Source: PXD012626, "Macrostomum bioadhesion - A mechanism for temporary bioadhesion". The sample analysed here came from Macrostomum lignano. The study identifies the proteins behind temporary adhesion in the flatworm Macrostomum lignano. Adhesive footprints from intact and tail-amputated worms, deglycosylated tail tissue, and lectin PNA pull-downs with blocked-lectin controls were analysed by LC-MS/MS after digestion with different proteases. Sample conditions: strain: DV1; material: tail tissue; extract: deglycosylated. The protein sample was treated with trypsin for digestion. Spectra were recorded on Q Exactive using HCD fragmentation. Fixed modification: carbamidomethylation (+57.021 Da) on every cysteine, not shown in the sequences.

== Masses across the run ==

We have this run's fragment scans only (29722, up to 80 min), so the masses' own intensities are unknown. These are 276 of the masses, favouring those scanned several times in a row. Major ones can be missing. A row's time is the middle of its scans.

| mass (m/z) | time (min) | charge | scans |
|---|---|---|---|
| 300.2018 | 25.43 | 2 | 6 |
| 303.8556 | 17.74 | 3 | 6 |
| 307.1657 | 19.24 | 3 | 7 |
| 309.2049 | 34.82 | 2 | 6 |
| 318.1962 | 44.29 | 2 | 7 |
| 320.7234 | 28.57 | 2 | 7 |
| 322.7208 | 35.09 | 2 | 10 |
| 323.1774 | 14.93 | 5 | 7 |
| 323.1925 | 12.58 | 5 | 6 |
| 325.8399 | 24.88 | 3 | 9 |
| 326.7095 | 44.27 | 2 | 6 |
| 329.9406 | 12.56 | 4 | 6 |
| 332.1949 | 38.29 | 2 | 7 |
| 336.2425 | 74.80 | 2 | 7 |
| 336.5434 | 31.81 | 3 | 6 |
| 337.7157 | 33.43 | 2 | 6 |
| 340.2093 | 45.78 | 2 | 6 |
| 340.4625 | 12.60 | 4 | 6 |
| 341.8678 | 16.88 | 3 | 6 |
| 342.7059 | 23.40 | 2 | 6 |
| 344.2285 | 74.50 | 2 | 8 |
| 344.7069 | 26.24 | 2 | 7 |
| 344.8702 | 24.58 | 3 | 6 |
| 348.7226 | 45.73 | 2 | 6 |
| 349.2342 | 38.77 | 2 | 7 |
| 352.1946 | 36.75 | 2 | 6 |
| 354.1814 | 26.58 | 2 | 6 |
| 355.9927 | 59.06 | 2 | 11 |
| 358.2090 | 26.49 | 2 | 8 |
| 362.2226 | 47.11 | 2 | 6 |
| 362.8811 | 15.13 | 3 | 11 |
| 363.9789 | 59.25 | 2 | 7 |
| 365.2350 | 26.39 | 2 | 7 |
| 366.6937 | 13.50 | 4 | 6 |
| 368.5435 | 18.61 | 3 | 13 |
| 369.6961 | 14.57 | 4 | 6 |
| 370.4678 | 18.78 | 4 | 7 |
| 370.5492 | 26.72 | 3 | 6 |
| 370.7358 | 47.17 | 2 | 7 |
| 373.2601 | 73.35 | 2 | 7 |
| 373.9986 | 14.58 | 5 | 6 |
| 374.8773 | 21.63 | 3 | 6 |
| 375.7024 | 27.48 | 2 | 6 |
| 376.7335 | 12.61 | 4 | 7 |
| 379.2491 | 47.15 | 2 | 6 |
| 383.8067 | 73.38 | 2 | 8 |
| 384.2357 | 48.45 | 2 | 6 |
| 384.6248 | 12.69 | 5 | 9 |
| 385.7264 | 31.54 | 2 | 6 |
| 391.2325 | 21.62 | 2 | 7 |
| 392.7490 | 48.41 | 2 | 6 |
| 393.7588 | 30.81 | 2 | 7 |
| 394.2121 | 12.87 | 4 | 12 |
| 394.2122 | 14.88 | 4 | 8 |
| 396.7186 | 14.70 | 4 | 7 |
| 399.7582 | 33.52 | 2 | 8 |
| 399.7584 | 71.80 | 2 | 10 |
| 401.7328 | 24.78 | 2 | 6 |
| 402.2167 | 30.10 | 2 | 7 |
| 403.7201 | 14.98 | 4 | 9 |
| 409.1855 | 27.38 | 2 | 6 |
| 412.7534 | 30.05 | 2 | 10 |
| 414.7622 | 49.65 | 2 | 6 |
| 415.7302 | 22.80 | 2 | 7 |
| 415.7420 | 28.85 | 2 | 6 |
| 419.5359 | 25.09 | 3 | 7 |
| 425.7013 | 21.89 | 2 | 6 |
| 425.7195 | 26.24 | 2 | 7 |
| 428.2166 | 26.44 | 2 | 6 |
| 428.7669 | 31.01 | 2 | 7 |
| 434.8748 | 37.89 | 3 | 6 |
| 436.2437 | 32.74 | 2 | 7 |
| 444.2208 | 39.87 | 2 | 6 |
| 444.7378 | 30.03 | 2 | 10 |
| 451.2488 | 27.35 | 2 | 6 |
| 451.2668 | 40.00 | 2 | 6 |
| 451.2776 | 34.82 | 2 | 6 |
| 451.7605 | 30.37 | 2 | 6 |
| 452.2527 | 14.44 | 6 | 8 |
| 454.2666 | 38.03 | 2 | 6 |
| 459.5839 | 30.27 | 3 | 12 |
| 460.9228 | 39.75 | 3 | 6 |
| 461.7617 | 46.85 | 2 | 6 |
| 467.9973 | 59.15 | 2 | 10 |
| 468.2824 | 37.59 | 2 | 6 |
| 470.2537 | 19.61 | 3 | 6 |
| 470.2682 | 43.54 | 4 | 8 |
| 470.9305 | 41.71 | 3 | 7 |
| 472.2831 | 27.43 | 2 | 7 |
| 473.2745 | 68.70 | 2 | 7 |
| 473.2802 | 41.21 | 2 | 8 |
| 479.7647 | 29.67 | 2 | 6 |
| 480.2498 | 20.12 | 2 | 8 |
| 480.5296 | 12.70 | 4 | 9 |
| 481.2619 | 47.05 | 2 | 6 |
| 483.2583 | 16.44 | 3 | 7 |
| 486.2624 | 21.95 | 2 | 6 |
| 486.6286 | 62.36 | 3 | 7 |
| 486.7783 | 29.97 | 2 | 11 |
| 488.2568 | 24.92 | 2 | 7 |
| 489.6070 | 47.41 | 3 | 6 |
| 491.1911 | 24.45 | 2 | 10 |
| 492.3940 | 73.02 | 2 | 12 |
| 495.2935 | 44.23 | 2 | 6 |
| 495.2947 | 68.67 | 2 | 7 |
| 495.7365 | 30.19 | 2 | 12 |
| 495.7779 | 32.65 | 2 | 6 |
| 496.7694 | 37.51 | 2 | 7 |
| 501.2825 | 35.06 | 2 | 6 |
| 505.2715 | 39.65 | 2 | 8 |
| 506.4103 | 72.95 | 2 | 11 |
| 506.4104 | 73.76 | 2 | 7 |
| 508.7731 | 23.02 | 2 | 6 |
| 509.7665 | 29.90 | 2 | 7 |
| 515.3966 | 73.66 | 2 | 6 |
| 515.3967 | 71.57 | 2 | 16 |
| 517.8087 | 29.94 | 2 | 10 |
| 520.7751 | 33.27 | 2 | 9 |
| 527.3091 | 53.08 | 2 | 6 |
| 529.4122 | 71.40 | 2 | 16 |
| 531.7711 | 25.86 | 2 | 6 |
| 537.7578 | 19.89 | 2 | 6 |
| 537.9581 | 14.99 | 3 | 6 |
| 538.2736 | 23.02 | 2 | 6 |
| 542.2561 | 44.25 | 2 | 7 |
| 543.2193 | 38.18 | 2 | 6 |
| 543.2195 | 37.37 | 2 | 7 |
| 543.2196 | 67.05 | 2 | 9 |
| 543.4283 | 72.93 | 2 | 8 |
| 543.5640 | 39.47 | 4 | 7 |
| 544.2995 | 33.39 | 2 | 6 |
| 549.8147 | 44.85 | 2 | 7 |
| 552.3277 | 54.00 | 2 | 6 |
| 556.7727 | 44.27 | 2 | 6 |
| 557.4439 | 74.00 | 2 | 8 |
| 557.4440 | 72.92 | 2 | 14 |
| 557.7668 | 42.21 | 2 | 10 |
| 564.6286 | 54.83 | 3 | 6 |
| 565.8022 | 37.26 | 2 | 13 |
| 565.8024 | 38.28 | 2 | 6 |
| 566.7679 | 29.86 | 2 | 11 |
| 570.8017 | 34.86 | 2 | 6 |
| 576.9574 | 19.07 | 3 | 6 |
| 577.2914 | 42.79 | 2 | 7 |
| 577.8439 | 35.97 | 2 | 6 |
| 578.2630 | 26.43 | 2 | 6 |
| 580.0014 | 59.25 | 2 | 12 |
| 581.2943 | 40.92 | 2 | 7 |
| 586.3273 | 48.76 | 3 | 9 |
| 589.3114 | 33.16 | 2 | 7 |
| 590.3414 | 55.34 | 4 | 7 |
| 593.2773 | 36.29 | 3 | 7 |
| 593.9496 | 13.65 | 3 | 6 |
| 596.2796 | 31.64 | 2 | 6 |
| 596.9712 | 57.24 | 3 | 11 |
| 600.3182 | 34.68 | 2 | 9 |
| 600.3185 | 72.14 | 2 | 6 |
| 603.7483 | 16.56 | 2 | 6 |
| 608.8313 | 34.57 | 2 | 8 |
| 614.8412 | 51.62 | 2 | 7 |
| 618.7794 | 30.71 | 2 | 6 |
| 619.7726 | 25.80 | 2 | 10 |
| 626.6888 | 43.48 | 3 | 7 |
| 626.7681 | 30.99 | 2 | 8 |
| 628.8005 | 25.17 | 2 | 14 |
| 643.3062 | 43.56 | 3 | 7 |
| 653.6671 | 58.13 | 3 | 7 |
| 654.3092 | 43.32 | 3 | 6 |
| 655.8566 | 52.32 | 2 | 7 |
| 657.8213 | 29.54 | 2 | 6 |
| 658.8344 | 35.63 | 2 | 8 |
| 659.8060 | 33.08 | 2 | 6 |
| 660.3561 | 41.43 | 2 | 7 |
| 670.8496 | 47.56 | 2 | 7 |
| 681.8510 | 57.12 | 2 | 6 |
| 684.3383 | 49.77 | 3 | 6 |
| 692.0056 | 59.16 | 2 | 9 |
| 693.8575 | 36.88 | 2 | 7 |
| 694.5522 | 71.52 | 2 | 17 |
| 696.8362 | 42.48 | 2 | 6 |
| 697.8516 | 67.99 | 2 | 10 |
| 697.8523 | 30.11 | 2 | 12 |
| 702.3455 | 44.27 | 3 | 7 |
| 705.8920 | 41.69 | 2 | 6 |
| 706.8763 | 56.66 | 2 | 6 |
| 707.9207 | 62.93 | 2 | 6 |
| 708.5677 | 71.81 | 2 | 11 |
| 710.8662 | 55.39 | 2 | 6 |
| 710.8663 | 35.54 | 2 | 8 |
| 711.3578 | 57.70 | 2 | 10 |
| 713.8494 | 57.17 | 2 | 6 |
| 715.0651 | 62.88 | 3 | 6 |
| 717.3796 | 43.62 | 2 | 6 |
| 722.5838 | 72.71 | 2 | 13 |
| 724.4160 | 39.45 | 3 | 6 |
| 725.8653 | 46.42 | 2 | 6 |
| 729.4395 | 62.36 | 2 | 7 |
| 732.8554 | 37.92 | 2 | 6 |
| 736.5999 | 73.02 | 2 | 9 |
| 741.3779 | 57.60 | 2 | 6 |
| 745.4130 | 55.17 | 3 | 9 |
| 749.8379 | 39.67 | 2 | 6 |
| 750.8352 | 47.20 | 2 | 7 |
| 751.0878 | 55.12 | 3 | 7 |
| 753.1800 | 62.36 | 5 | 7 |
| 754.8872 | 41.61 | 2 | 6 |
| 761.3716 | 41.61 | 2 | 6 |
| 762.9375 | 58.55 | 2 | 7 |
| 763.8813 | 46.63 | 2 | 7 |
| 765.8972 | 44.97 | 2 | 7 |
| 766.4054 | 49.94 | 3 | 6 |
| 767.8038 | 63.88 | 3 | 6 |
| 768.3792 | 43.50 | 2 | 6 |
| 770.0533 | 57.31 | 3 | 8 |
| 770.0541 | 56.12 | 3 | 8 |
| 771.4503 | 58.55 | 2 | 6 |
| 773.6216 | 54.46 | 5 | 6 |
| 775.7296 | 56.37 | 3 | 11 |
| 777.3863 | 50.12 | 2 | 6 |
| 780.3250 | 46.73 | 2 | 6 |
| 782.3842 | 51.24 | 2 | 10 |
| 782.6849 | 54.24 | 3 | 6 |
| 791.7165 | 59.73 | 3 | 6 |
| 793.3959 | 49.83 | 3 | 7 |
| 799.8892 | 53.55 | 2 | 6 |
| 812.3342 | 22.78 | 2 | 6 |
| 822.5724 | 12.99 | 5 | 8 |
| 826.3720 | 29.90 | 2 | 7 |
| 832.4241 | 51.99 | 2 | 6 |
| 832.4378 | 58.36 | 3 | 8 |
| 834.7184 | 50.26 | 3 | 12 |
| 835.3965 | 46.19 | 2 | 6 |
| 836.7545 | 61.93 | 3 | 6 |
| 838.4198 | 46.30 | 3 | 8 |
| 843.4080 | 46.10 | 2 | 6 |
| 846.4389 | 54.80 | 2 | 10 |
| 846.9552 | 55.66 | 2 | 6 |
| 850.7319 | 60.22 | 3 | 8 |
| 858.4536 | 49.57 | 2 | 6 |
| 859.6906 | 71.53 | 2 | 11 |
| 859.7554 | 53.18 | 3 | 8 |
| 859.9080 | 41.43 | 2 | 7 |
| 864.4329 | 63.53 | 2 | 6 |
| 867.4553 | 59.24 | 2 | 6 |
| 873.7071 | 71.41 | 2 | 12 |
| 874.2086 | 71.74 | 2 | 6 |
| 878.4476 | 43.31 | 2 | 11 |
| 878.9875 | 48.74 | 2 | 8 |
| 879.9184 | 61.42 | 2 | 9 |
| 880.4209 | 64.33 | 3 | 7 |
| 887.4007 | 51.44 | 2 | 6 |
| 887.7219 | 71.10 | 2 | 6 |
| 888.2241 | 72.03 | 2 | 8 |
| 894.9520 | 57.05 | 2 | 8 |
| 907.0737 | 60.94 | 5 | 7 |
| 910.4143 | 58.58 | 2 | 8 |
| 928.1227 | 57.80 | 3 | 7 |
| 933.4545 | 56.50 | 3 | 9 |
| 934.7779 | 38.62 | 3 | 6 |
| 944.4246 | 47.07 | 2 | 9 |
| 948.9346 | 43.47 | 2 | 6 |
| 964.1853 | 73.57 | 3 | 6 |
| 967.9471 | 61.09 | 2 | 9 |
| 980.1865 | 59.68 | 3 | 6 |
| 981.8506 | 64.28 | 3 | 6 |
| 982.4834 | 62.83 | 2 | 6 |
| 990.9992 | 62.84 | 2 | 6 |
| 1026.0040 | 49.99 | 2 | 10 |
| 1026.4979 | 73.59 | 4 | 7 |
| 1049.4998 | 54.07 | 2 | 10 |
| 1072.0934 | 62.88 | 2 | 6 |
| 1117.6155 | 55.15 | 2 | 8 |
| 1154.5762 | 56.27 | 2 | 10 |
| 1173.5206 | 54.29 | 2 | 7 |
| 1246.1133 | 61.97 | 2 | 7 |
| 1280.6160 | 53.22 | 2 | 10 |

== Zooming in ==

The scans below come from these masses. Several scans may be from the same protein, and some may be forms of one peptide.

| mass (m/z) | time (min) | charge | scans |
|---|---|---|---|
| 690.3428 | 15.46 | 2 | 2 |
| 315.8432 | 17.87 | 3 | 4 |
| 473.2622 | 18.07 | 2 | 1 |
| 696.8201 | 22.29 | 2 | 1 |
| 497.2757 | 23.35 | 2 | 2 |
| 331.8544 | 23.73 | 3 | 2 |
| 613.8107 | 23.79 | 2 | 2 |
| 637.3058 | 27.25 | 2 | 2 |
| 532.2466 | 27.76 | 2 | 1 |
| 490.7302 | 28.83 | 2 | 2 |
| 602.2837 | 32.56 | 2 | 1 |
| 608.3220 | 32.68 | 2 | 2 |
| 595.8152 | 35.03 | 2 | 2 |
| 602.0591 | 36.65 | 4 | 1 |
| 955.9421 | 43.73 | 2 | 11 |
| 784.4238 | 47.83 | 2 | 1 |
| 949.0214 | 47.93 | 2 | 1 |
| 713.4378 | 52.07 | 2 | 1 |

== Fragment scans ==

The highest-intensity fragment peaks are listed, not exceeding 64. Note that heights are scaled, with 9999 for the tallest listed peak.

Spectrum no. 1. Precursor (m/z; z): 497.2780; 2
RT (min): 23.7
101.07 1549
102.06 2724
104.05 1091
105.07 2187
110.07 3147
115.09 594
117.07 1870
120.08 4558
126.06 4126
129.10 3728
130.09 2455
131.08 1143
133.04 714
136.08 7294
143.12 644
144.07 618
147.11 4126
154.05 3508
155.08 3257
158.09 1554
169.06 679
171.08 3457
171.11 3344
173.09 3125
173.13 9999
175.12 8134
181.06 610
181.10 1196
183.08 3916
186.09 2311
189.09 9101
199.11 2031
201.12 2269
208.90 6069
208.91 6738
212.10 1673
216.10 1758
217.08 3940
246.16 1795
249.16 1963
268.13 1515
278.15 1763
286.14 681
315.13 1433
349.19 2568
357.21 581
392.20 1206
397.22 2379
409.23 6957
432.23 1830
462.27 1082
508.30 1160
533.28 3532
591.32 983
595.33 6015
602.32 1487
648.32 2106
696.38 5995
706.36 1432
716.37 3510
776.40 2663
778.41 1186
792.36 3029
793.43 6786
Sequences that fit:
  SLPTSVPHR - secure
Source protein: Large ribosomal subunit protein eL6 (A0A1I8I3J0)
Peak assignments: 110.07 -> immonium H, 158.09 -> y1-NH3, 173.13 -> a2, 175.12 -> y1, 201.12 -> b2, 268.13 -> internal PTS-H2O, 286.14 -> internal PTS, 392.20 -> y3-NH3, 397.22 -> y7++, 409.23 -> y3, 508.30 -> y4, 595.33 -> y5, 696.38 -> y6, 776.40 -> y7-NH3, 793.43 -> y7

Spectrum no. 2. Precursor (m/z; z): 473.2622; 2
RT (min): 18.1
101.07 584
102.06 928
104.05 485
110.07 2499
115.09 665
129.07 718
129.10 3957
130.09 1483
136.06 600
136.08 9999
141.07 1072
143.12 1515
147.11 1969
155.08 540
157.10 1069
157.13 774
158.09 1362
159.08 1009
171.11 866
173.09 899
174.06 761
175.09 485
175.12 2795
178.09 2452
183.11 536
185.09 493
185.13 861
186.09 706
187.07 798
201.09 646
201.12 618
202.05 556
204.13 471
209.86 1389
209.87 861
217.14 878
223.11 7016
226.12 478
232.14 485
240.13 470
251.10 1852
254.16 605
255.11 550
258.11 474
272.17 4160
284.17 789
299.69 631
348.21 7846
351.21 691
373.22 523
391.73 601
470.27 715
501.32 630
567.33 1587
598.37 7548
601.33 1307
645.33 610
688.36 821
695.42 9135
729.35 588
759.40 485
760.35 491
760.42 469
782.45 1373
Sequences that fit:
  YSPPRPTK - secure
Source protein: Large ribosomal subunit protein eL6 (A0A1I8I3J0)
Peak assignments: 129.10 -> y1-H2O, 130.09 -> y1-NH3, 136.08 -> immonium Y, 147.11 -> y1, 157.10 -> internal SP-CO, 185.09 -> internal SP, 223.11 -> a2, 251.10 -> b2, 254.16 -> internal PR, 299.69 -> y5++, 348.21 -> y6++, 351.21 -> internal PPR, 391.73 -> y7++, 501.32 -> y4, 598.37 -> y5, 695.42 -> y6, 782.45 -> y7

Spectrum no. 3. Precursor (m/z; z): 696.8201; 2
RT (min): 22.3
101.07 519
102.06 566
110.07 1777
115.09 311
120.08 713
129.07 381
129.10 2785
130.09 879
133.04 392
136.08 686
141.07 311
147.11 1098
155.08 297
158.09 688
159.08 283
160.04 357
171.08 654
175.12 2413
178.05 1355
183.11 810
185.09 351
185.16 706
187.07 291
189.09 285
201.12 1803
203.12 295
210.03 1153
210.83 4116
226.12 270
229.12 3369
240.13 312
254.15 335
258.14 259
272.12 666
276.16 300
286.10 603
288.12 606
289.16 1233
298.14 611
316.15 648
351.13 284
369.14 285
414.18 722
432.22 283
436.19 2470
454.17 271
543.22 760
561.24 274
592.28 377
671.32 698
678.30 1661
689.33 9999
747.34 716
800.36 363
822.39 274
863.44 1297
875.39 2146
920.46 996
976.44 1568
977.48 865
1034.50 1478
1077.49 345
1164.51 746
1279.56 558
Sequences that fit:
  IDSTTGEPGVCEK - secure
Source protein: 3-hydroxyisobutyrate dehydrogenase (BOX15_Mlig008395g5, A0A267DCH9)
Peak assignments: 102.06 -> immonium E, 129.10 -> y1-H2O, 130.09 -> y1-NH3, 133.04 -> immonium C(cam), 141.07 -> internal TG-H2O, 147.11 -> y1, 155.08 -> internal PG, 159.08 -> internal TG, 171.08 -> internal ST-H2O, 187.07 -> internal GE, 189.09 -> internal ST, 201.12 -> a2, 229.12 -> b2, 254.15 -> internal PGV, 258.14 -> y2-H2O, 276.16 -> y2, 288.12 -> internal TGE, 298.14 -> b3-H2O, 316.15 -> b3, 414.18 -> internal PGVC, 436.19 -> y3, 543.22 -> internal PGVCE, 592.28 -> y5, 671.32 -> y6-H2O, 689.33 -> y6, 800.36 -> y7-H2O, 875.39 -> y8, 976.44 -> y9, 1077.49 -> y10, 1164.51 -> y11, 1279.56 -> y12

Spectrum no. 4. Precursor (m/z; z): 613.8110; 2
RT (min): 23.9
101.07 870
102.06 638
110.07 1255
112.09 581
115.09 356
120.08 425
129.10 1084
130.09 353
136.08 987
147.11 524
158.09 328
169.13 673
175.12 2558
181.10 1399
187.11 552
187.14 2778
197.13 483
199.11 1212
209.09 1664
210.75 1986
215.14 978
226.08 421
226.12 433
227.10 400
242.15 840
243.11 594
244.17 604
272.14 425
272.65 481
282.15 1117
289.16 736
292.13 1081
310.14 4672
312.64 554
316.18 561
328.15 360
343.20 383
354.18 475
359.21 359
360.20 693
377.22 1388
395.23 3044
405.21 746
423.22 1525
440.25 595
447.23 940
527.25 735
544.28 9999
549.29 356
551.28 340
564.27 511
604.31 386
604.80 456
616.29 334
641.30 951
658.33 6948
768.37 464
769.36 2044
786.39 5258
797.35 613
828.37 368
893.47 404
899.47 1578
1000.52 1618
Sequences that fit:
  EPTLQNPSANR - secure
Source protein: Uncharacterized protein (BOX15_Mlig009298g1, A0A267FNM4)
Peak assignments: 101.07 -> immonium Q, 102.06 -> a1, 112.09 -> immonium R-NH3, 158.09 -> y1-NH3, 175.12 -> y1, 187.14 -> internal TL-CO, 197.13 -> internal TL-H2O, 199.11 -> a2, 209.09 -> b2-H2O, 215.14 -> internal TL, 227.10 -> b2, 242.15 -> internal LQ, 243.11 -> internal QN, 272.14 -> y2-NH3, 272.65 -> y5++, 289.16 -> y2, 310.14 -> b3-H2O, 328.15 -> b3, 343.20 -> internal TLQ, 360.20 -> y3, 423.22 -> b4-H2O, 440.25 -> internal PTLQ, 447.23 -> y4, 527.25 -> y5-NH3, 544.28 -> y5, 549.29 -> y10++, 551.28 -> b5-H2O, 604.80 -> parent-H2O++, 641.30 -> y6-NH3, 658.33 -> y6, 768.37 -> y7-H2O, 769.36 -> y7-NH3, 786.39 -> y7, 899.47 -> y8, 1000.52 -> y9

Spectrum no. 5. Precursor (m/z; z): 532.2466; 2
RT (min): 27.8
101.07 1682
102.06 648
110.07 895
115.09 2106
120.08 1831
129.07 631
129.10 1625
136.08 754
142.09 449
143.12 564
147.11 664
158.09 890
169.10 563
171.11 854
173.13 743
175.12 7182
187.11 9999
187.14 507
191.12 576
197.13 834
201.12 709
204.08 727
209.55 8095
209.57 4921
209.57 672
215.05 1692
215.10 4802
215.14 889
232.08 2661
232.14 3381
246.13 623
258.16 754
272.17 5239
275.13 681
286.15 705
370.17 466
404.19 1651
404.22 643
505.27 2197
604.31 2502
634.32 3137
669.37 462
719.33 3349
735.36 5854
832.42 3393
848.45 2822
Sequences that fit:
  ACLDSIGDGR - secure
Source protein: Isocitrate dehydrogenase [NAD] subunit, mitochondrial (A0A1I8JCZ4)
Peak assignments: 158.09 -> y1-NH3, 175.12 -> y1, 204.08 -> a2, 232.08 -> b2, 232.14 -> y2, 404.19 -> y4, 604.31 -> y6, 719.33 -> y7, 832.42 -> y8

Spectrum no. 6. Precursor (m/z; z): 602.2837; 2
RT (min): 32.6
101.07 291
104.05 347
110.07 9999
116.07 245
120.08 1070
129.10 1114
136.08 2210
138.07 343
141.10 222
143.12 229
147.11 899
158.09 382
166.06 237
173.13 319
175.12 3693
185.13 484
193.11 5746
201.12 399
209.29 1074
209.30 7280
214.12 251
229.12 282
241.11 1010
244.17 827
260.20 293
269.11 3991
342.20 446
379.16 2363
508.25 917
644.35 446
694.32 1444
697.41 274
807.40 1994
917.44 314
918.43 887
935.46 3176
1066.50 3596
Sequences that fit:
  HMQLGEFADR - secure
Source protein: Isocitrate dehydrogenase [NAD] subunit, mitochondrial (A0A1I8JCZ4)
Peak assignments: 101.07 -> immonium Q, 104.05 -> immonium M, 110.07 -> immonium H, 120.08 -> immonium F, 158.09 -> y1-NH3, 175.12 -> y1, 241.11 -> a2, 269.11 -> b2, 379.16 -> b3-H2O, 508.25 -> y4, 694.32 -> y6, 807.40 -> y7, 917.44 -> y8-H2O, 918.43 -> y8-NH3, 935.46 -> y8, 1066.50 -> y9

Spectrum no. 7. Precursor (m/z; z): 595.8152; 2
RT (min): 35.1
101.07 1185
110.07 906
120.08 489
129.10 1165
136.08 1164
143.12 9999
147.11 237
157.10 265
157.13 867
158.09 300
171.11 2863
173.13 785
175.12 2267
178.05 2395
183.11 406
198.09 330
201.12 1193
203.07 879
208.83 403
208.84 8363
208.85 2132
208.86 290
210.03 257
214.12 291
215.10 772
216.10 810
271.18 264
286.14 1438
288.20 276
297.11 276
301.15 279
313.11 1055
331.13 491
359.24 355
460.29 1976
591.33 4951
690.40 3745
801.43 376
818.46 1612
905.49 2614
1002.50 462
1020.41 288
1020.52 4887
Sequences that fit:
  AVDSQVMTAIR - secure
Source protein: Large ribosomal subunit protein eL6 (A0A1I8I3J0)
Peak assignments: 101.07 -> immonium Q, 143.12 -> a2, 158.09 -> y1-NH3, 171.11 -> b2, 175.12 -> y1, 198.09 -> internal SQ-H2O, 203.07 -> internal DS, 215.10 -> internal VD, 216.10 -> internal SQ, 271.18 -> y2-NH3, 286.14 -> b3, 288.20 -> y2, 313.11 -> internal DSQ-H2O, 331.13 -> internal DSQ, 359.24 -> y3, 460.29 -> y4, 591.33 -> y5, 690.40 -> y6, 801.43 -> y7-NH3, 818.46 -> y7, 905.49 -> y8, 1002.50 -> y9-H2O, 1020.52 -> y9

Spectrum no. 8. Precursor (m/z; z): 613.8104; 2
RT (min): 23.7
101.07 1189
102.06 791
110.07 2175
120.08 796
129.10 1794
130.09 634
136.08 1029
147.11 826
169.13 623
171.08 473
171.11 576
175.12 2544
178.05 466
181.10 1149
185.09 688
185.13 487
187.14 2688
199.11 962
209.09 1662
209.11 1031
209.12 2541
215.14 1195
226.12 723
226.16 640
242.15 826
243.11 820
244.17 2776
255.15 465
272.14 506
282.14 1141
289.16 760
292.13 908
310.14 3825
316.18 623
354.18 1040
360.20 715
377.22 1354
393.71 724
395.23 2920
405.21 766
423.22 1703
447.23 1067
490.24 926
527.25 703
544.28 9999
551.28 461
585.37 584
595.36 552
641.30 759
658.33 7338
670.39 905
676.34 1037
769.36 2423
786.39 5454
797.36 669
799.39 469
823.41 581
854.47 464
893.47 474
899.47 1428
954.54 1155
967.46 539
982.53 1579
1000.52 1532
Same precursor as scan 4 and at about the same time. Recurring here: scan 4's y2, y3, y4, y5, y6, y7, y8 and y9.
Sequences that fit:
  EPTLQNPSANR - secure
Source protein: Uncharacterized protein (BOX15_Mlig009298g1, A0A267FNM4)
Peak assignments: 101.07 -> immonium Q, 102.06 -> a1, 175.12 -> y1, 185.09 -> internal PS, 187.14 -> internal TL-CO, 199.11 -> a2, 209.09 -> b2-H2O, 215.14 -> internal TL, 242.15 -> internal LQ, 243.11 -> internal QN, 272.14 -> y2-NH3, 289.16 -> y2, 310.14 -> b3-H2O, 360.20 -> y3, 423.22 -> b4-H2O, 447.23 -> y4, 527.25 -> y5-NH3, 544.28 -> y5, 551.28 -> b5-H2O, 641.30 -> y6-NH3, 658.33 -> y6, 769.36 -> y7-NH3, 786.39 -> y7, 899.47 -> y8, 1000.52 -> y9

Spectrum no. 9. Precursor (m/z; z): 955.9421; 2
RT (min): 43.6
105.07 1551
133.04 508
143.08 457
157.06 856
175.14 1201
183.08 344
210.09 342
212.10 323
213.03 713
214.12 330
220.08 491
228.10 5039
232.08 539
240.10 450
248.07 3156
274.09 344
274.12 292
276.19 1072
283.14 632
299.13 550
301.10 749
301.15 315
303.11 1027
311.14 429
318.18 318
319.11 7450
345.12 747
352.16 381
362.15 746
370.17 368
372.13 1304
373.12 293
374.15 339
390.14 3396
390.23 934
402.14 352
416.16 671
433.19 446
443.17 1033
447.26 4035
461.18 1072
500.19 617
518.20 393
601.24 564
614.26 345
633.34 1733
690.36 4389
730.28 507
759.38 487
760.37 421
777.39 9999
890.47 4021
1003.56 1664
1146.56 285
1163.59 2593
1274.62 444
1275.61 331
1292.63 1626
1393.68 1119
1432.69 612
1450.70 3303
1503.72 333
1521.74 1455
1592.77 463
Sequences that fit: unknown

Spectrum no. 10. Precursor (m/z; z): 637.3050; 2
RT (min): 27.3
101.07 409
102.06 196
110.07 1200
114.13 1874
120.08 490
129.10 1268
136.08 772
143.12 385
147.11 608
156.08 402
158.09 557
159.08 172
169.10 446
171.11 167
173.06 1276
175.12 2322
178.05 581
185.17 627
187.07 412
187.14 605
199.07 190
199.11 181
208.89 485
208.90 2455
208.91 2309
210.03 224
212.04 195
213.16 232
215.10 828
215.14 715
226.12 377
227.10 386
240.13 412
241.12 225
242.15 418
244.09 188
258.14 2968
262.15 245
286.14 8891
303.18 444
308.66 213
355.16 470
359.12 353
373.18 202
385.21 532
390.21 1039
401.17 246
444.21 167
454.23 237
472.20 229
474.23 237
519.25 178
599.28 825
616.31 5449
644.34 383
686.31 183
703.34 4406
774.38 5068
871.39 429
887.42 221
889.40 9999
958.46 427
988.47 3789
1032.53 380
Sequences that fit:
  DGLVDASPESQR - secure
Source protein: Uncharacterized protein (BOX15_Mlig009298g1, A0A267FNM4)
Peak assignments: 101.07 -> immonium Q, 102.06 -> immonium E, 143.12 -> internal GL-CO, 158.09 -> y1-NH3, 159.08 -> internal AS, 171.11 -> internal GL, 173.06 -> b2, 175.12 -> y1, 185.17 -> internal LV-CO, 187.07 -> internal DA, 199.11 -> internal PE-CO, 213.16 -> internal LV, 215.10 -> internal VD, 227.10 -> internal PE, 258.14 -> a3, 286.14 -> b3, 303.18 -> y2, 373.18 -> y3-NH3, 385.21 -> b4, 390.21 -> y3, 401.17 -> internal SPES, 519.25 -> y4, 599.28 -> y5-NH3, 616.31 -> y5, 686.31 -> y6-NH3, 703.34 -> y6, 774.38 -> y7, 871.39 -> y8-H2O, 889.40 -> y8, 988.47 -> y9

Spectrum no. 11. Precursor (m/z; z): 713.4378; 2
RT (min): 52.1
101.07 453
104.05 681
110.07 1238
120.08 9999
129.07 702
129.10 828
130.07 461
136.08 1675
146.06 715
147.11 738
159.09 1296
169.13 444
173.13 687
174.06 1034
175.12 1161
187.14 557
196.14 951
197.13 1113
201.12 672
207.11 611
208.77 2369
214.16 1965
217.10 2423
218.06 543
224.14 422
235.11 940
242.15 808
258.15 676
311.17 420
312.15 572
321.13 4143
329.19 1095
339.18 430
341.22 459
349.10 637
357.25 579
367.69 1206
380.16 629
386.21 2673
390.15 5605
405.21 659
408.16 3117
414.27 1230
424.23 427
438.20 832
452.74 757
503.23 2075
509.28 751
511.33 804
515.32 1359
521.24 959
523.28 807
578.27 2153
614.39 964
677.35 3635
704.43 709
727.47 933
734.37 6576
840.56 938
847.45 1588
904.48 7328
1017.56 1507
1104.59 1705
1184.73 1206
Sequences that fit:
  QLSSGLLLVTGPLK - probable
Source protein: Large ribosomal subunit protein eL6 (A0A1I8I3J0)
Peak assignments: 101.07 -> a1, 129.10 -> y1-H2O, 147.11 -> y1, 214.16 -> a2, 224.14 -> b2-H2O, 242.15 -> b2, 311.17 -> b3-H2O, 312.15 -> b3-NH3, 357.25 -> y3, 414.27 -> y4, 515.32 -> y5, 614.39 -> y6, 704.43 -> parent-H2O++, 727.47 -> y7, 840.56 -> y8, 1184.73 -> y12

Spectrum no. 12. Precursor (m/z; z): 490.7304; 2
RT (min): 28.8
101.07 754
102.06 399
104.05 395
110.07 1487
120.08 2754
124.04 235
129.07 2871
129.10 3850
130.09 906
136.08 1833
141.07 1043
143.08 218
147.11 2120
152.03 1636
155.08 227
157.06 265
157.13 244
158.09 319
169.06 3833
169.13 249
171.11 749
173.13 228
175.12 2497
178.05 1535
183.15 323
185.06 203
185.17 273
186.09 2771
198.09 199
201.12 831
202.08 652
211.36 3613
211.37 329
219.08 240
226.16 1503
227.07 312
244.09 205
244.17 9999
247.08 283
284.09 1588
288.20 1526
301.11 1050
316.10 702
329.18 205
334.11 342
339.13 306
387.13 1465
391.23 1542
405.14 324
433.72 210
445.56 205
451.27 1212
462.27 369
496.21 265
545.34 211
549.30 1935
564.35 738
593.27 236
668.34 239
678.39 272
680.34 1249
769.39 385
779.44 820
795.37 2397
Sequences that fit:
  GQDMSAFPK - secure
Source protein: Uncharacterized protein (BOX15_Mlig009298g1, A0A267FNM4)
Peak assignments: 101.07 -> immonium Q, 104.05 -> immonium M, 120.08 -> immonium F, 129.10 -> y1-H2O, 130.09 -> y1-NH3, 147.11 -> y1, 158.09 -> a2, 169.06 -> b2-NH3, 186.09 -> b2, 219.08 -> internal MS, 226.16 -> y2-H2O, 244.09 -> internal QD, 244.17 -> y2, 247.08 -> internal DM, 284.09 -> b3-NH3, 301.11 -> b3, 316.10 -> internal DMS-H2O, 334.11 -> internal DMS, 391.23 -> y3, 405.14 -> internal DMSA, 462.27 -> y4, 549.30 -> y5, 680.34 -> y6, 795.37 -> y7

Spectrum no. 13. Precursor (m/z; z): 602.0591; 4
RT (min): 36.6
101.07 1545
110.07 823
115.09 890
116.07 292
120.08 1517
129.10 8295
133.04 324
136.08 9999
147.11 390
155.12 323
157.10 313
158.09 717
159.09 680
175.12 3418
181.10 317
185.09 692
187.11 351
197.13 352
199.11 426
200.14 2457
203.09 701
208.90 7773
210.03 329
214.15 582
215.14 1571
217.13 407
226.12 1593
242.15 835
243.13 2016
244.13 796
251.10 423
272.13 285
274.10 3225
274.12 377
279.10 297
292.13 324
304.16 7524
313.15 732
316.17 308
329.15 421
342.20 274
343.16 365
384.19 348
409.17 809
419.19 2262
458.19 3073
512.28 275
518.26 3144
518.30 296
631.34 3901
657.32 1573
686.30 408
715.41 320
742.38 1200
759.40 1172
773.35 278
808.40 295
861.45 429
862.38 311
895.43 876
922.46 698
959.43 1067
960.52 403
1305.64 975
Sequences that fit:
  AKPSSADPFAKPQSAYQLVDER - probable
Source protein: Large ribosomal subunit protein eL6 (A0A1I8I3J0)
Peak assignments: 101.07 -> immonium Q, 120.08 -> immonium F, 136.08 -> immonium Y, 157.10 -> internal PS-CO, 158.09 -> y1-NH3, 175.12 -> y1, 185.09 -> internal PS, 200.14 -> b2, 214.15 -> internal QL-CO, 226.12 -> internal PQ, 242.15 -> internal QL, 272.13 -> internal PSS, 274.10 -> internal SAD, 292.13 -> internal YQ, 304.16 -> y2, 313.15 -> internal PQS, 316.17 -> internal PFA, 343.16 -> internal PSSA, 384.19 -> internal PQSA, 419.19 -> y3, 458.19 -> internal PSSAD, 518.26 -> y4, 631.34 -> y5, 657.32 -> b7, 742.38 -> b15++, 759.40 -> y6, 922.46 -> y7, 1305.64 -> y11

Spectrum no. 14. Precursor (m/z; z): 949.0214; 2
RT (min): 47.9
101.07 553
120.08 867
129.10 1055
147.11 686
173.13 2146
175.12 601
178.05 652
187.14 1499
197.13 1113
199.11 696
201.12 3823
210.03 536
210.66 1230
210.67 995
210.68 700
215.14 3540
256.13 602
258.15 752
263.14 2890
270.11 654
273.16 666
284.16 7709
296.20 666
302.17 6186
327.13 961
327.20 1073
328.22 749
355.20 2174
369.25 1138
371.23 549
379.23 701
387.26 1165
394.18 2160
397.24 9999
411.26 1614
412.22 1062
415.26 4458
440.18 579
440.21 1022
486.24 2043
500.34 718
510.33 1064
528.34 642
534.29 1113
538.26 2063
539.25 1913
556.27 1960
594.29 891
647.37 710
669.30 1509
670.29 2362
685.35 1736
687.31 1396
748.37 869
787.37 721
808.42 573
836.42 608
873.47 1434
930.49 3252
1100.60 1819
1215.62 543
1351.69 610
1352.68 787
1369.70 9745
Sequences that fit:
  TVTLIPGDGIGPEISNSVK - secure
Source protein: Isocitrate dehydrogenase [NAD] subunit, mitochondrial (A0A1I8JCZ4)
Peak assignments: 129.10 -> y1-H2O, 147.11 -> y1, 173.13 -> a2, 187.14 -> internal TL-CO, 197.13 -> internal TL-H2O, 201.12 -> b2, 215.14 -> internal TL, 270.11 -> internal PGD, 284.16 -> b3-H2O, 302.17 -> b3, 327.13 -> internal PGDG, 328.22 -> internal TLI, 387.26 -> a4, 397.24 -> b4-H2O, 415.26 -> b4, 440.21 -> internal PGDGI, 500.34 -> a5, 510.33 -> b5-H2O, 528.34 -> b5, 534.29 -> y5, 647.37 -> y6, 685.35 -> y14++, 873.47 -> y8, 930.49 -> y9, 1100.60 -> y11, 1215.62 -> y12, 1351.69 -> y14-H2O, 1352.68 -> y14-NH3, 1369.70 -> y14

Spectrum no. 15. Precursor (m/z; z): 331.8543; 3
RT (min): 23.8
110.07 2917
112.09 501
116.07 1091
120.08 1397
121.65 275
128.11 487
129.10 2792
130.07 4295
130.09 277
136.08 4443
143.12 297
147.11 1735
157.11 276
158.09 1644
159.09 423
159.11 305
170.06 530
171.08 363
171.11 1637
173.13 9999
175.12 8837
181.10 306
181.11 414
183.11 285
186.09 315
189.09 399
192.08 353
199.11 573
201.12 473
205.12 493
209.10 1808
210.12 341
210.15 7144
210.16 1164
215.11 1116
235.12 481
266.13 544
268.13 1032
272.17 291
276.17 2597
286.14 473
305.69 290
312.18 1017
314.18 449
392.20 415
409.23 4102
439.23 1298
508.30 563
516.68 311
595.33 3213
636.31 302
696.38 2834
The same neutral mass as scan 1, at another charge and at about the same time. Recurring here: that scan's b2, y1, y3, y4, y5 and y6.
Sequences that fit:
  SLPTSVPHR - secure
Source protein: Large ribosomal subunit protein eL6 (A0A1I8I3J0)
Peak assignments: 110.07 -> immonium H, 112.09 -> immonium R-NH3, 157.11 -> y1-H2O, 158.09 -> y1-NH3, 171.08 -> internal TS-H2O, 171.11 -> internal PT-CO, 173.13 -> a2, 175.12 -> y1, 181.10 -> internal PT-H2O, 183.11 -> b2-H2O, 189.09 -> internal TS, 199.11 -> internal PT, 201.12 -> b2, 205.12 -> y3++, 235.12 -> internal PH, 268.13 -> internal PTS-H2O, 286.14 -> internal PTS, 312.18 -> y2, 392.20 -> y3-NH3, 409.23 -> y3, 508.30 -> y4, 595.33 -> y5, 696.38 -> y6

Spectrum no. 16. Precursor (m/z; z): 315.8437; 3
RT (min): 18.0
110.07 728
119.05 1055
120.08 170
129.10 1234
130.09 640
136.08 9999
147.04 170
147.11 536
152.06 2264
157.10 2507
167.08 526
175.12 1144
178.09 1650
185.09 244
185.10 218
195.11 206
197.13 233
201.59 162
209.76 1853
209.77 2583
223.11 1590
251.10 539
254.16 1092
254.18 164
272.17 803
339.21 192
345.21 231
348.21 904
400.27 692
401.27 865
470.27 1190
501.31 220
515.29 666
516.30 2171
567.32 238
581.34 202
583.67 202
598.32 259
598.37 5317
Same neutral mass as scan 2, in a different charge state and at about the same time. Recurring here: scan 2's b2, y1, y4, y5 and y6++.
Sequences that fit:
  YSPPRPTK - secure
Source protein: Large ribosomal subunit protein eL6 (A0A1I8I3J0)
Peak assignments: 129.10 -> y1-H2O, 130.09 -> y1-NH3, 136.08 -> immonium Y, 147.11 -> y1, 157.10 -> internal SP-CO, 167.08 -> internal SP-H2O, 185.09 -> internal SP, 195.11 -> internal PP, 223.11 -> a2, 251.10 -> b2, 254.16 -> internal PR, 339.21 -> y6-H2O++, 345.21 -> y3, 348.21 -> y6++, 501.31 -> y4, 581.34 -> y5-NH3, 598.37 -> y5

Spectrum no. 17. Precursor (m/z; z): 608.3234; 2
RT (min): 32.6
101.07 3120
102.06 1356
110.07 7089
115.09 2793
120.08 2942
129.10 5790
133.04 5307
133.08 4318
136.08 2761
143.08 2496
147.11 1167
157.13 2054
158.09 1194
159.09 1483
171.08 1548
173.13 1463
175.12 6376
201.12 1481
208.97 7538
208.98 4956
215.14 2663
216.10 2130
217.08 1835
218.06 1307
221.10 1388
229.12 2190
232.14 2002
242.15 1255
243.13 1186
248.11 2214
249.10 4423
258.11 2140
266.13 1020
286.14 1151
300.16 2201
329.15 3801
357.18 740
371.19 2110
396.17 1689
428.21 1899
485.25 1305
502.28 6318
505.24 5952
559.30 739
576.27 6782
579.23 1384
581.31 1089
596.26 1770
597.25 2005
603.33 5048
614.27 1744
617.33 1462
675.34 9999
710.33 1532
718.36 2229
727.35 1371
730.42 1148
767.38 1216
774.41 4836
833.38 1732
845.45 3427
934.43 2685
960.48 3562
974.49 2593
Sequences that fit:
  AAIDAVVAGSEGR - secure
Source protein: 3-hydroxyisobutyrate dehydrogenase (BOX15_Mlig008395g5, A0A267DCH9)
Peak assignments: 102.06 -> immonium E, 115.09 -> a2, 143.08 -> b2, 158.09 -> y1-NH3, 175.12 -> y1, 216.10 -> internal AGS, 232.14 -> y2, 286.14 -> internal DAV, 300.16 -> internal AID, 371.19 -> b4, 505.24 -> y5, 576.27 -> y6, 675.34 -> y7, 774.41 -> y8, 845.45 -> y9, 960.48 -> y10

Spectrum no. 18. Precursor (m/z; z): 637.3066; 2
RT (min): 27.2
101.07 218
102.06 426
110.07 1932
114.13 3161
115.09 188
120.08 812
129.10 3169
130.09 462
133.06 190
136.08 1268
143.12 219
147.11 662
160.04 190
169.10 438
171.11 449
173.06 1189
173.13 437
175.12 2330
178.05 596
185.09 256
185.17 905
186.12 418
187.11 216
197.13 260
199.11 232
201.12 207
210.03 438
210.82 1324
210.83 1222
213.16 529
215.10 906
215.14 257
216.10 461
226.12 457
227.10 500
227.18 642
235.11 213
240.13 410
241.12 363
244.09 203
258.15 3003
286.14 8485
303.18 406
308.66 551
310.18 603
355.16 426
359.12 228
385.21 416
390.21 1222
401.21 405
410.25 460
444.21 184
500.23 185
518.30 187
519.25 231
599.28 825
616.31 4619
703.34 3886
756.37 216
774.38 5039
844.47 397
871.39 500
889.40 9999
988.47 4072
The same precursor as scan 10 and at about the same time. The peaks in common include scan 10's y2, y3, y4, y5, y6, y7, y8 and y9.
Sequences that fit:
  DGLVDASPESQR - secure
Source protein: Uncharacterized protein (BOX15_Mlig009298g1, A0A267FNM4)
Peak assignments: 101.07 -> immonium Q, 102.06 -> immonium E, 143.12 -> internal GL-CO, 171.11 -> internal GL, 173.06 -> b2, 175.12 -> y1, 185.09 -> internal SP, 185.17 -> internal LV-CO, 187.11 -> internal VD-CO, 199.11 -> internal PE-CO, 213.16 -> internal LV, 215.10 -> internal VD, 216.10 -> internal SQ, 227.10 -> internal PE, 258.15 -> a3, 286.14 -> b3, 303.18 -> y2, 385.21 -> b4, 390.21 -> y3, 500.23 -> b5, 519.25 -> y4, 599.28 -> y5-NH3, 616.31 -> y5, 703.34 -> y6, 756.37 -> y7-H2O, 774.38 -> y7, 871.39 -> y8-H2O, 889.40 -> y8, 988.47 -> y9

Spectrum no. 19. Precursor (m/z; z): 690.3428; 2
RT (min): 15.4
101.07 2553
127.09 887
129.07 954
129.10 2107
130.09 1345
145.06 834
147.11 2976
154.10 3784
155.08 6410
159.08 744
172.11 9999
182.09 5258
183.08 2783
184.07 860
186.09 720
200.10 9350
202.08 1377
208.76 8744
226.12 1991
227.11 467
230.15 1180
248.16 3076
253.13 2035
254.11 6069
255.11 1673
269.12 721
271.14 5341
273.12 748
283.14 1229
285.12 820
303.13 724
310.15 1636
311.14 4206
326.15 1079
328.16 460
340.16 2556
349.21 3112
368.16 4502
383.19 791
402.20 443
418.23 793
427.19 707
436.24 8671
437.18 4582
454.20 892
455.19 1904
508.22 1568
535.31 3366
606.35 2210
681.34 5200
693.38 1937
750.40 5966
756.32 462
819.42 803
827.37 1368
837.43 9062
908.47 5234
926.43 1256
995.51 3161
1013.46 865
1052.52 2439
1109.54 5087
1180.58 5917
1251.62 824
Sequences that fit:
  QAAGGSASGSAVSTTK - secure
Source protein: Large ribosomal subunit protein eL6 (A0A1I8I3J0)
Peak assignments: 101.07 -> a1, 129.07 -> internal AG, 129.10 -> y1-H2O, 130.09 -> y1-NH3, 145.06 -> internal GS, 147.11 -> y1, 159.08 -> internal SA, 172.11 -> a2, 182.09 -> b2-H2O, 183.08 -> b2-NH3, 184.07 -> internal GGS-H2O, 186.09 -> internal AGG, 200.10 -> b2, 202.08 -> internal GGS, 230.15 -> y2-H2O, 248.16 -> y2, 253.13 -> b3-H2O, 254.11 -> b3-NH3, 271.14 -> b3, 273.12 -> internal AGGS, 303.13 -> internal GSAS, 310.15 -> b4-H2O, 311.14 -> b4-NH3, 328.16 -> b4, 349.21 -> y3, 368.16 -> b5-NH3, 418.23 -> y4-H2O, 436.24 -> y4, 454.20 -> b6-H2O, 455.19 -> b6-NH3, 535.31 -> y5, 606.35 -> y6, 681.34 -> parent-H2O++, 693.38 -> y7, 750.40 -> y8, 756.32 -> b10-H2O, 819.42 -> y9-H2O, 827.37 -> b11-H2O, 837.43 -> y9, 908.47 -> y10, 926.43 -> b12-H2O, 995.51 -> y11, 1013.46 -> b13-H2O, 1052.52 -> y12, 1109.54 -> y13, 1180.58 -> y14, 1251.62 -> y15

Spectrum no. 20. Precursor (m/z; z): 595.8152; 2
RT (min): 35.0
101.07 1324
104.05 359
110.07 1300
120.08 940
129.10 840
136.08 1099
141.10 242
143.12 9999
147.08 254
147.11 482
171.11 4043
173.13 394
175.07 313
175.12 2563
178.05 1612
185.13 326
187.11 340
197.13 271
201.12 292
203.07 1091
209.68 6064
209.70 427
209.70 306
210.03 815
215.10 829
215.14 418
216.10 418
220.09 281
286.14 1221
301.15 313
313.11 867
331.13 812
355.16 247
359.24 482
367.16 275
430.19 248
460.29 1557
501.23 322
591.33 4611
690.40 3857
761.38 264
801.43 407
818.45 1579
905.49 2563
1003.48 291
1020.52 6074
Same precursor as scan 7 and at about the same time. Shared peaks include that scan's y1, y3, y4, y5, y6, y7, y8 and y9.
Sequences that fit:
  AVDSQVMTAIR - secure
Source protein: Large ribosomal subunit protein eL6 (A0A1I8I3J0)
Peak assignments: 101.07 -> immonium Q, 104.05 -> immonium M, 143.12 -> a2, 171.11 -> b2, 175.07 -> internal DS-CO, 175.12 -> y1, 185.13 -> internal AI, 187.11 -> internal VD-CO, 203.07 -> internal DS, 215.10 -> internal VD, 216.10 -> internal SQ, 286.14 -> b3, 313.11 -> internal DSQ-H2O, 331.13 -> internal DSQ, 355.16 -> b4-H2O, 359.24 -> y3, 430.19 -> internal VDSQ, 460.29 -> y4, 501.23 -> b5, 591.33 -> y5, 690.40 -> y6, 801.43 -> y7-NH3, 818.45 -> y7, 905.49 -> y8, 1003.48 -> y9-NH3, 1020.52 -> y9

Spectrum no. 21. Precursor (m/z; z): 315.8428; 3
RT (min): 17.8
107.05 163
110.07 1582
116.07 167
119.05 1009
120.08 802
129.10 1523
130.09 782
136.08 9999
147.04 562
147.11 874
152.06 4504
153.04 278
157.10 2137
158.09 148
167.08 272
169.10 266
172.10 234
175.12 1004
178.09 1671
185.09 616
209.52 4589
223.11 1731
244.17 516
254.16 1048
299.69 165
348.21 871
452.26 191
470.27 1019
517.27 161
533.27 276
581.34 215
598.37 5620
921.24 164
The same precursor as scan 16 and at about the same time. The peaks in common include scan 16's y1, y5 and y6++.
Sequences that fit:
  YSPPRPTK - probable
Source protein: Large ribosomal subunit protein eL6 (A0A1I8I3J0)
Peak assignments: 116.07 -> y2-NH3++, 129.10 -> y1-H2O, 130.09 -> y1-NH3, 136.08 -> immonium Y, 147.11 -> y1, 157.10 -> internal SP-CO, 167.08 -> internal SP-H2O, 185.09 -> internal SP, 223.11 -> a2, 254.16 -> internal PR, 299.69 -> y5++, 348.21 -> y6++, 452.26 -> internal PRPT, 581.34 -> y5-NH3, 598.37 -> y5

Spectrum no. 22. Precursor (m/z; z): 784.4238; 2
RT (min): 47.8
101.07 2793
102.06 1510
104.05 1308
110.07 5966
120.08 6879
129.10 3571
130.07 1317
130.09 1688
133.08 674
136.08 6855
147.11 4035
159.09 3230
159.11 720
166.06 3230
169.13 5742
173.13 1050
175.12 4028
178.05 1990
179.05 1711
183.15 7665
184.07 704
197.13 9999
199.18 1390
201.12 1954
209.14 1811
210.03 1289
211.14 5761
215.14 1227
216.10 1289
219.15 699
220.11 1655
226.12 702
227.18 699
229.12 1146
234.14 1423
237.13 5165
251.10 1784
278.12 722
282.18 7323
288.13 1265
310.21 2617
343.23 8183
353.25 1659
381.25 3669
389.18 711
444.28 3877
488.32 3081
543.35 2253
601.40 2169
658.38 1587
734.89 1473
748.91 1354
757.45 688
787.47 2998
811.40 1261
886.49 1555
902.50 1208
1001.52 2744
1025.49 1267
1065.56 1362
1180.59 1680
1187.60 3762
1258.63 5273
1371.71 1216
Sequences that fit:
  VPIAWDEVDVTPVK - secure
Source protein: Isocitrate dehydrogenase [NAD] subunit, mitochondrial (A0A1I8JCZ4)
Peak assignments: 102.06 -> immonium E, 129.10 -> y1-H2O, 130.09 -> y1-NH3, 147.11 -> y1, 159.09 -> immonium W, 169.13 -> a2, 197.13 -> b2, 282.18 -> internal PIA, 310.21 -> b3, 343.23 -> y3, 353.25 -> a4, 381.25 -> b4, 444.28 -> y4, 543.35 -> y5, 658.38 -> y6, 734.89 -> y13++, 757.45 -> y7, 811.40 -> b7, 886.49 -> y8, 1001.52 -> y9, 1025.49 -> b9, 1187.60 -> y10, 1258.63 -> y11, 1371.71 -> y12

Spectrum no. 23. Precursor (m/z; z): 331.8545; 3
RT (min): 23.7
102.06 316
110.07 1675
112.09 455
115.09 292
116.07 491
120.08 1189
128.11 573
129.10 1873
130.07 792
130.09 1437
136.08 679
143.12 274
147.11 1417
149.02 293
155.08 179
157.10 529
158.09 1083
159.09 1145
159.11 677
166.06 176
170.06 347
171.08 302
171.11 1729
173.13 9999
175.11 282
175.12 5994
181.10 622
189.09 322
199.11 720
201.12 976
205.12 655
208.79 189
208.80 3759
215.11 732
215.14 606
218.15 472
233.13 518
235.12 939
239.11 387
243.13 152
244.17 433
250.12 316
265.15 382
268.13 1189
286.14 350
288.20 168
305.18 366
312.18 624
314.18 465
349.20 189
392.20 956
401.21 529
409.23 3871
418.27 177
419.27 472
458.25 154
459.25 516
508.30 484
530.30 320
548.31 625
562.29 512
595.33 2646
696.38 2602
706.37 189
Same neutral mass as scan 1, in a different charge state and at about the same time. Shared peaks include scan 1's b2, y1, y3, y4, y5 and y6.
Sequences that fit:
  SLPTSVPHR - secure
Source protein: Large ribosomal subunit protein eL6 (A0A1I8I3J0)
Peak assignments: 110.07 -> immonium H, 112.09 -> immonium R-NH3, 158.09 -> y1-NH3, 171.08 -> internal TS-H2O, 171.11 -> internal PT-CO, 173.13 -> a2, 175.12 -> y1, 181.10 -> internal PT-H2O, 189.09 -> internal TS, 199.11 -> internal PT, 201.12 -> b2, 205.12 -> y3++, 235.12 -> internal PH, 265.15 -> y7+++, 268.13 -> internal PTS-H2O, 286.14 -> internal PTS, 312.18 -> y2, 392.20 -> y3-NH3, 401.21 -> b8-H2O++, 409.23 -> y3, 508.30 -> y4, 595.33 -> y5, 696.38 -> y6

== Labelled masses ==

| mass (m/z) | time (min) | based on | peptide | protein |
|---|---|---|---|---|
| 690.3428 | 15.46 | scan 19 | QAAGGSASGSAVSTTK | Large ribosomal subunit protein eL6 (A0A1I8I3J0) |
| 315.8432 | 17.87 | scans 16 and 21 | YSPPRPTK | Large ribosomal subunit protein eL6 (A0A1I8I3J0) |
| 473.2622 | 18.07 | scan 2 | YSPPRPTK | Large ribosomal subunit protein eL6 (A0A1I8I3J0) |
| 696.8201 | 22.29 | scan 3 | IDSTTGEPGVCEK | 3-hydroxyisobutyrate dehydrogenase (A0A267DCH9) |
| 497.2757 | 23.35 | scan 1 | SLPTSVPHR | Large ribosomal subunit protein eL6 (A0A1I8I3J0) |
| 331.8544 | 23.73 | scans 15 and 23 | SLPTSVPHR | Large ribosomal subunit protein eL6 (A0A1I8I3J0) |
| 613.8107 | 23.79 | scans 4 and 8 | EPTLQNPSANR | Uncharacterized protein (A0A267FNM4) |
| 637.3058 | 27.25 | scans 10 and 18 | DGLVDASPESQR | Uncharacterized protein (A0A267FNM4) |
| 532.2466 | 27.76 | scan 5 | ACLDSIGDGR | Isocitrate dehydrogenase [NAD] subunit, mitochondrial (A0A1I8JCZ4) |
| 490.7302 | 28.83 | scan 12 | GQDMSAFPK | Uncharacterized protein (A0A267FNM4) |
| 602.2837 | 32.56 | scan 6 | HMQLGEFADR | Isocitrate dehydrogenase [NAD] subunit, mitochondrial (A0A1I8JCZ4) |
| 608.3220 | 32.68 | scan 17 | AAIDAVVAGSEGR | 3-hydroxyisobutyrate dehydrogenase (A0A267DCH9) |
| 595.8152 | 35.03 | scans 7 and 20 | AVDSQVMTAIR | Large ribosomal subunit protein eL6 (A0A1I8I3J0) |
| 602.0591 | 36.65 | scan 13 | AKPSSADPFAKPQSAYQLVDER | Large ribosomal subunit protein eL6 (A0A1I8I3J0) |
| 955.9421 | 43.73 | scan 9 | unassigned | - |
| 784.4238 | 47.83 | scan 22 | VPIAWDEVDVTPVK | Isocitrate dehydrogenase [NAD] subunit, mitochondrial (A0A1I8JCZ4) |
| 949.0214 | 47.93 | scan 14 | TVTLIPGDGIGPEISNSVK | Isocitrate dehydrogenase [NAD] subunit, mitochondrial (A0A1I8JCZ4) |
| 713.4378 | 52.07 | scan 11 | QLSSGLLLVTGPLK | Large ribosomal subunit protein eL6 (A0A1I8I3J0) |

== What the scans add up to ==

- Scans 1, 2, 7, 11, 13, 15, 16, 19, 20, 21 and 23: 6 peptides of Large ribosomal subunit protein eL6 (A0A1I8I3J0). These scans cover residues 84-99, 195-211, 247-260, 308-329 and 335-345 of its 374 residues.
- Scans 3 and 17: 2 peptides of 3-hydroxyisobutyrate dehydrogenase (BOX15_Mlig008395g5, A0A267DCH9). These scans cover residues 63-75 and 124-136 of its 333 residues.
- Scans 4, 8, 10, 12 and 18: 3 peptides of Uncharacterized protein (BOX15_Mlig009298g1, A0A267FNM4). These scans cover residues 56-67, 84-92 and 97-107 of its 107 residues.
- Scans 5, 6, 14 and 22: 4 peptides of Isocitrate dehydrogenase [NAD] subunit, mitochondrial (A0A1I8JCZ4). These scans cover residues 44-62, 70-83, 327-336 and 340-349 of its 564 residues.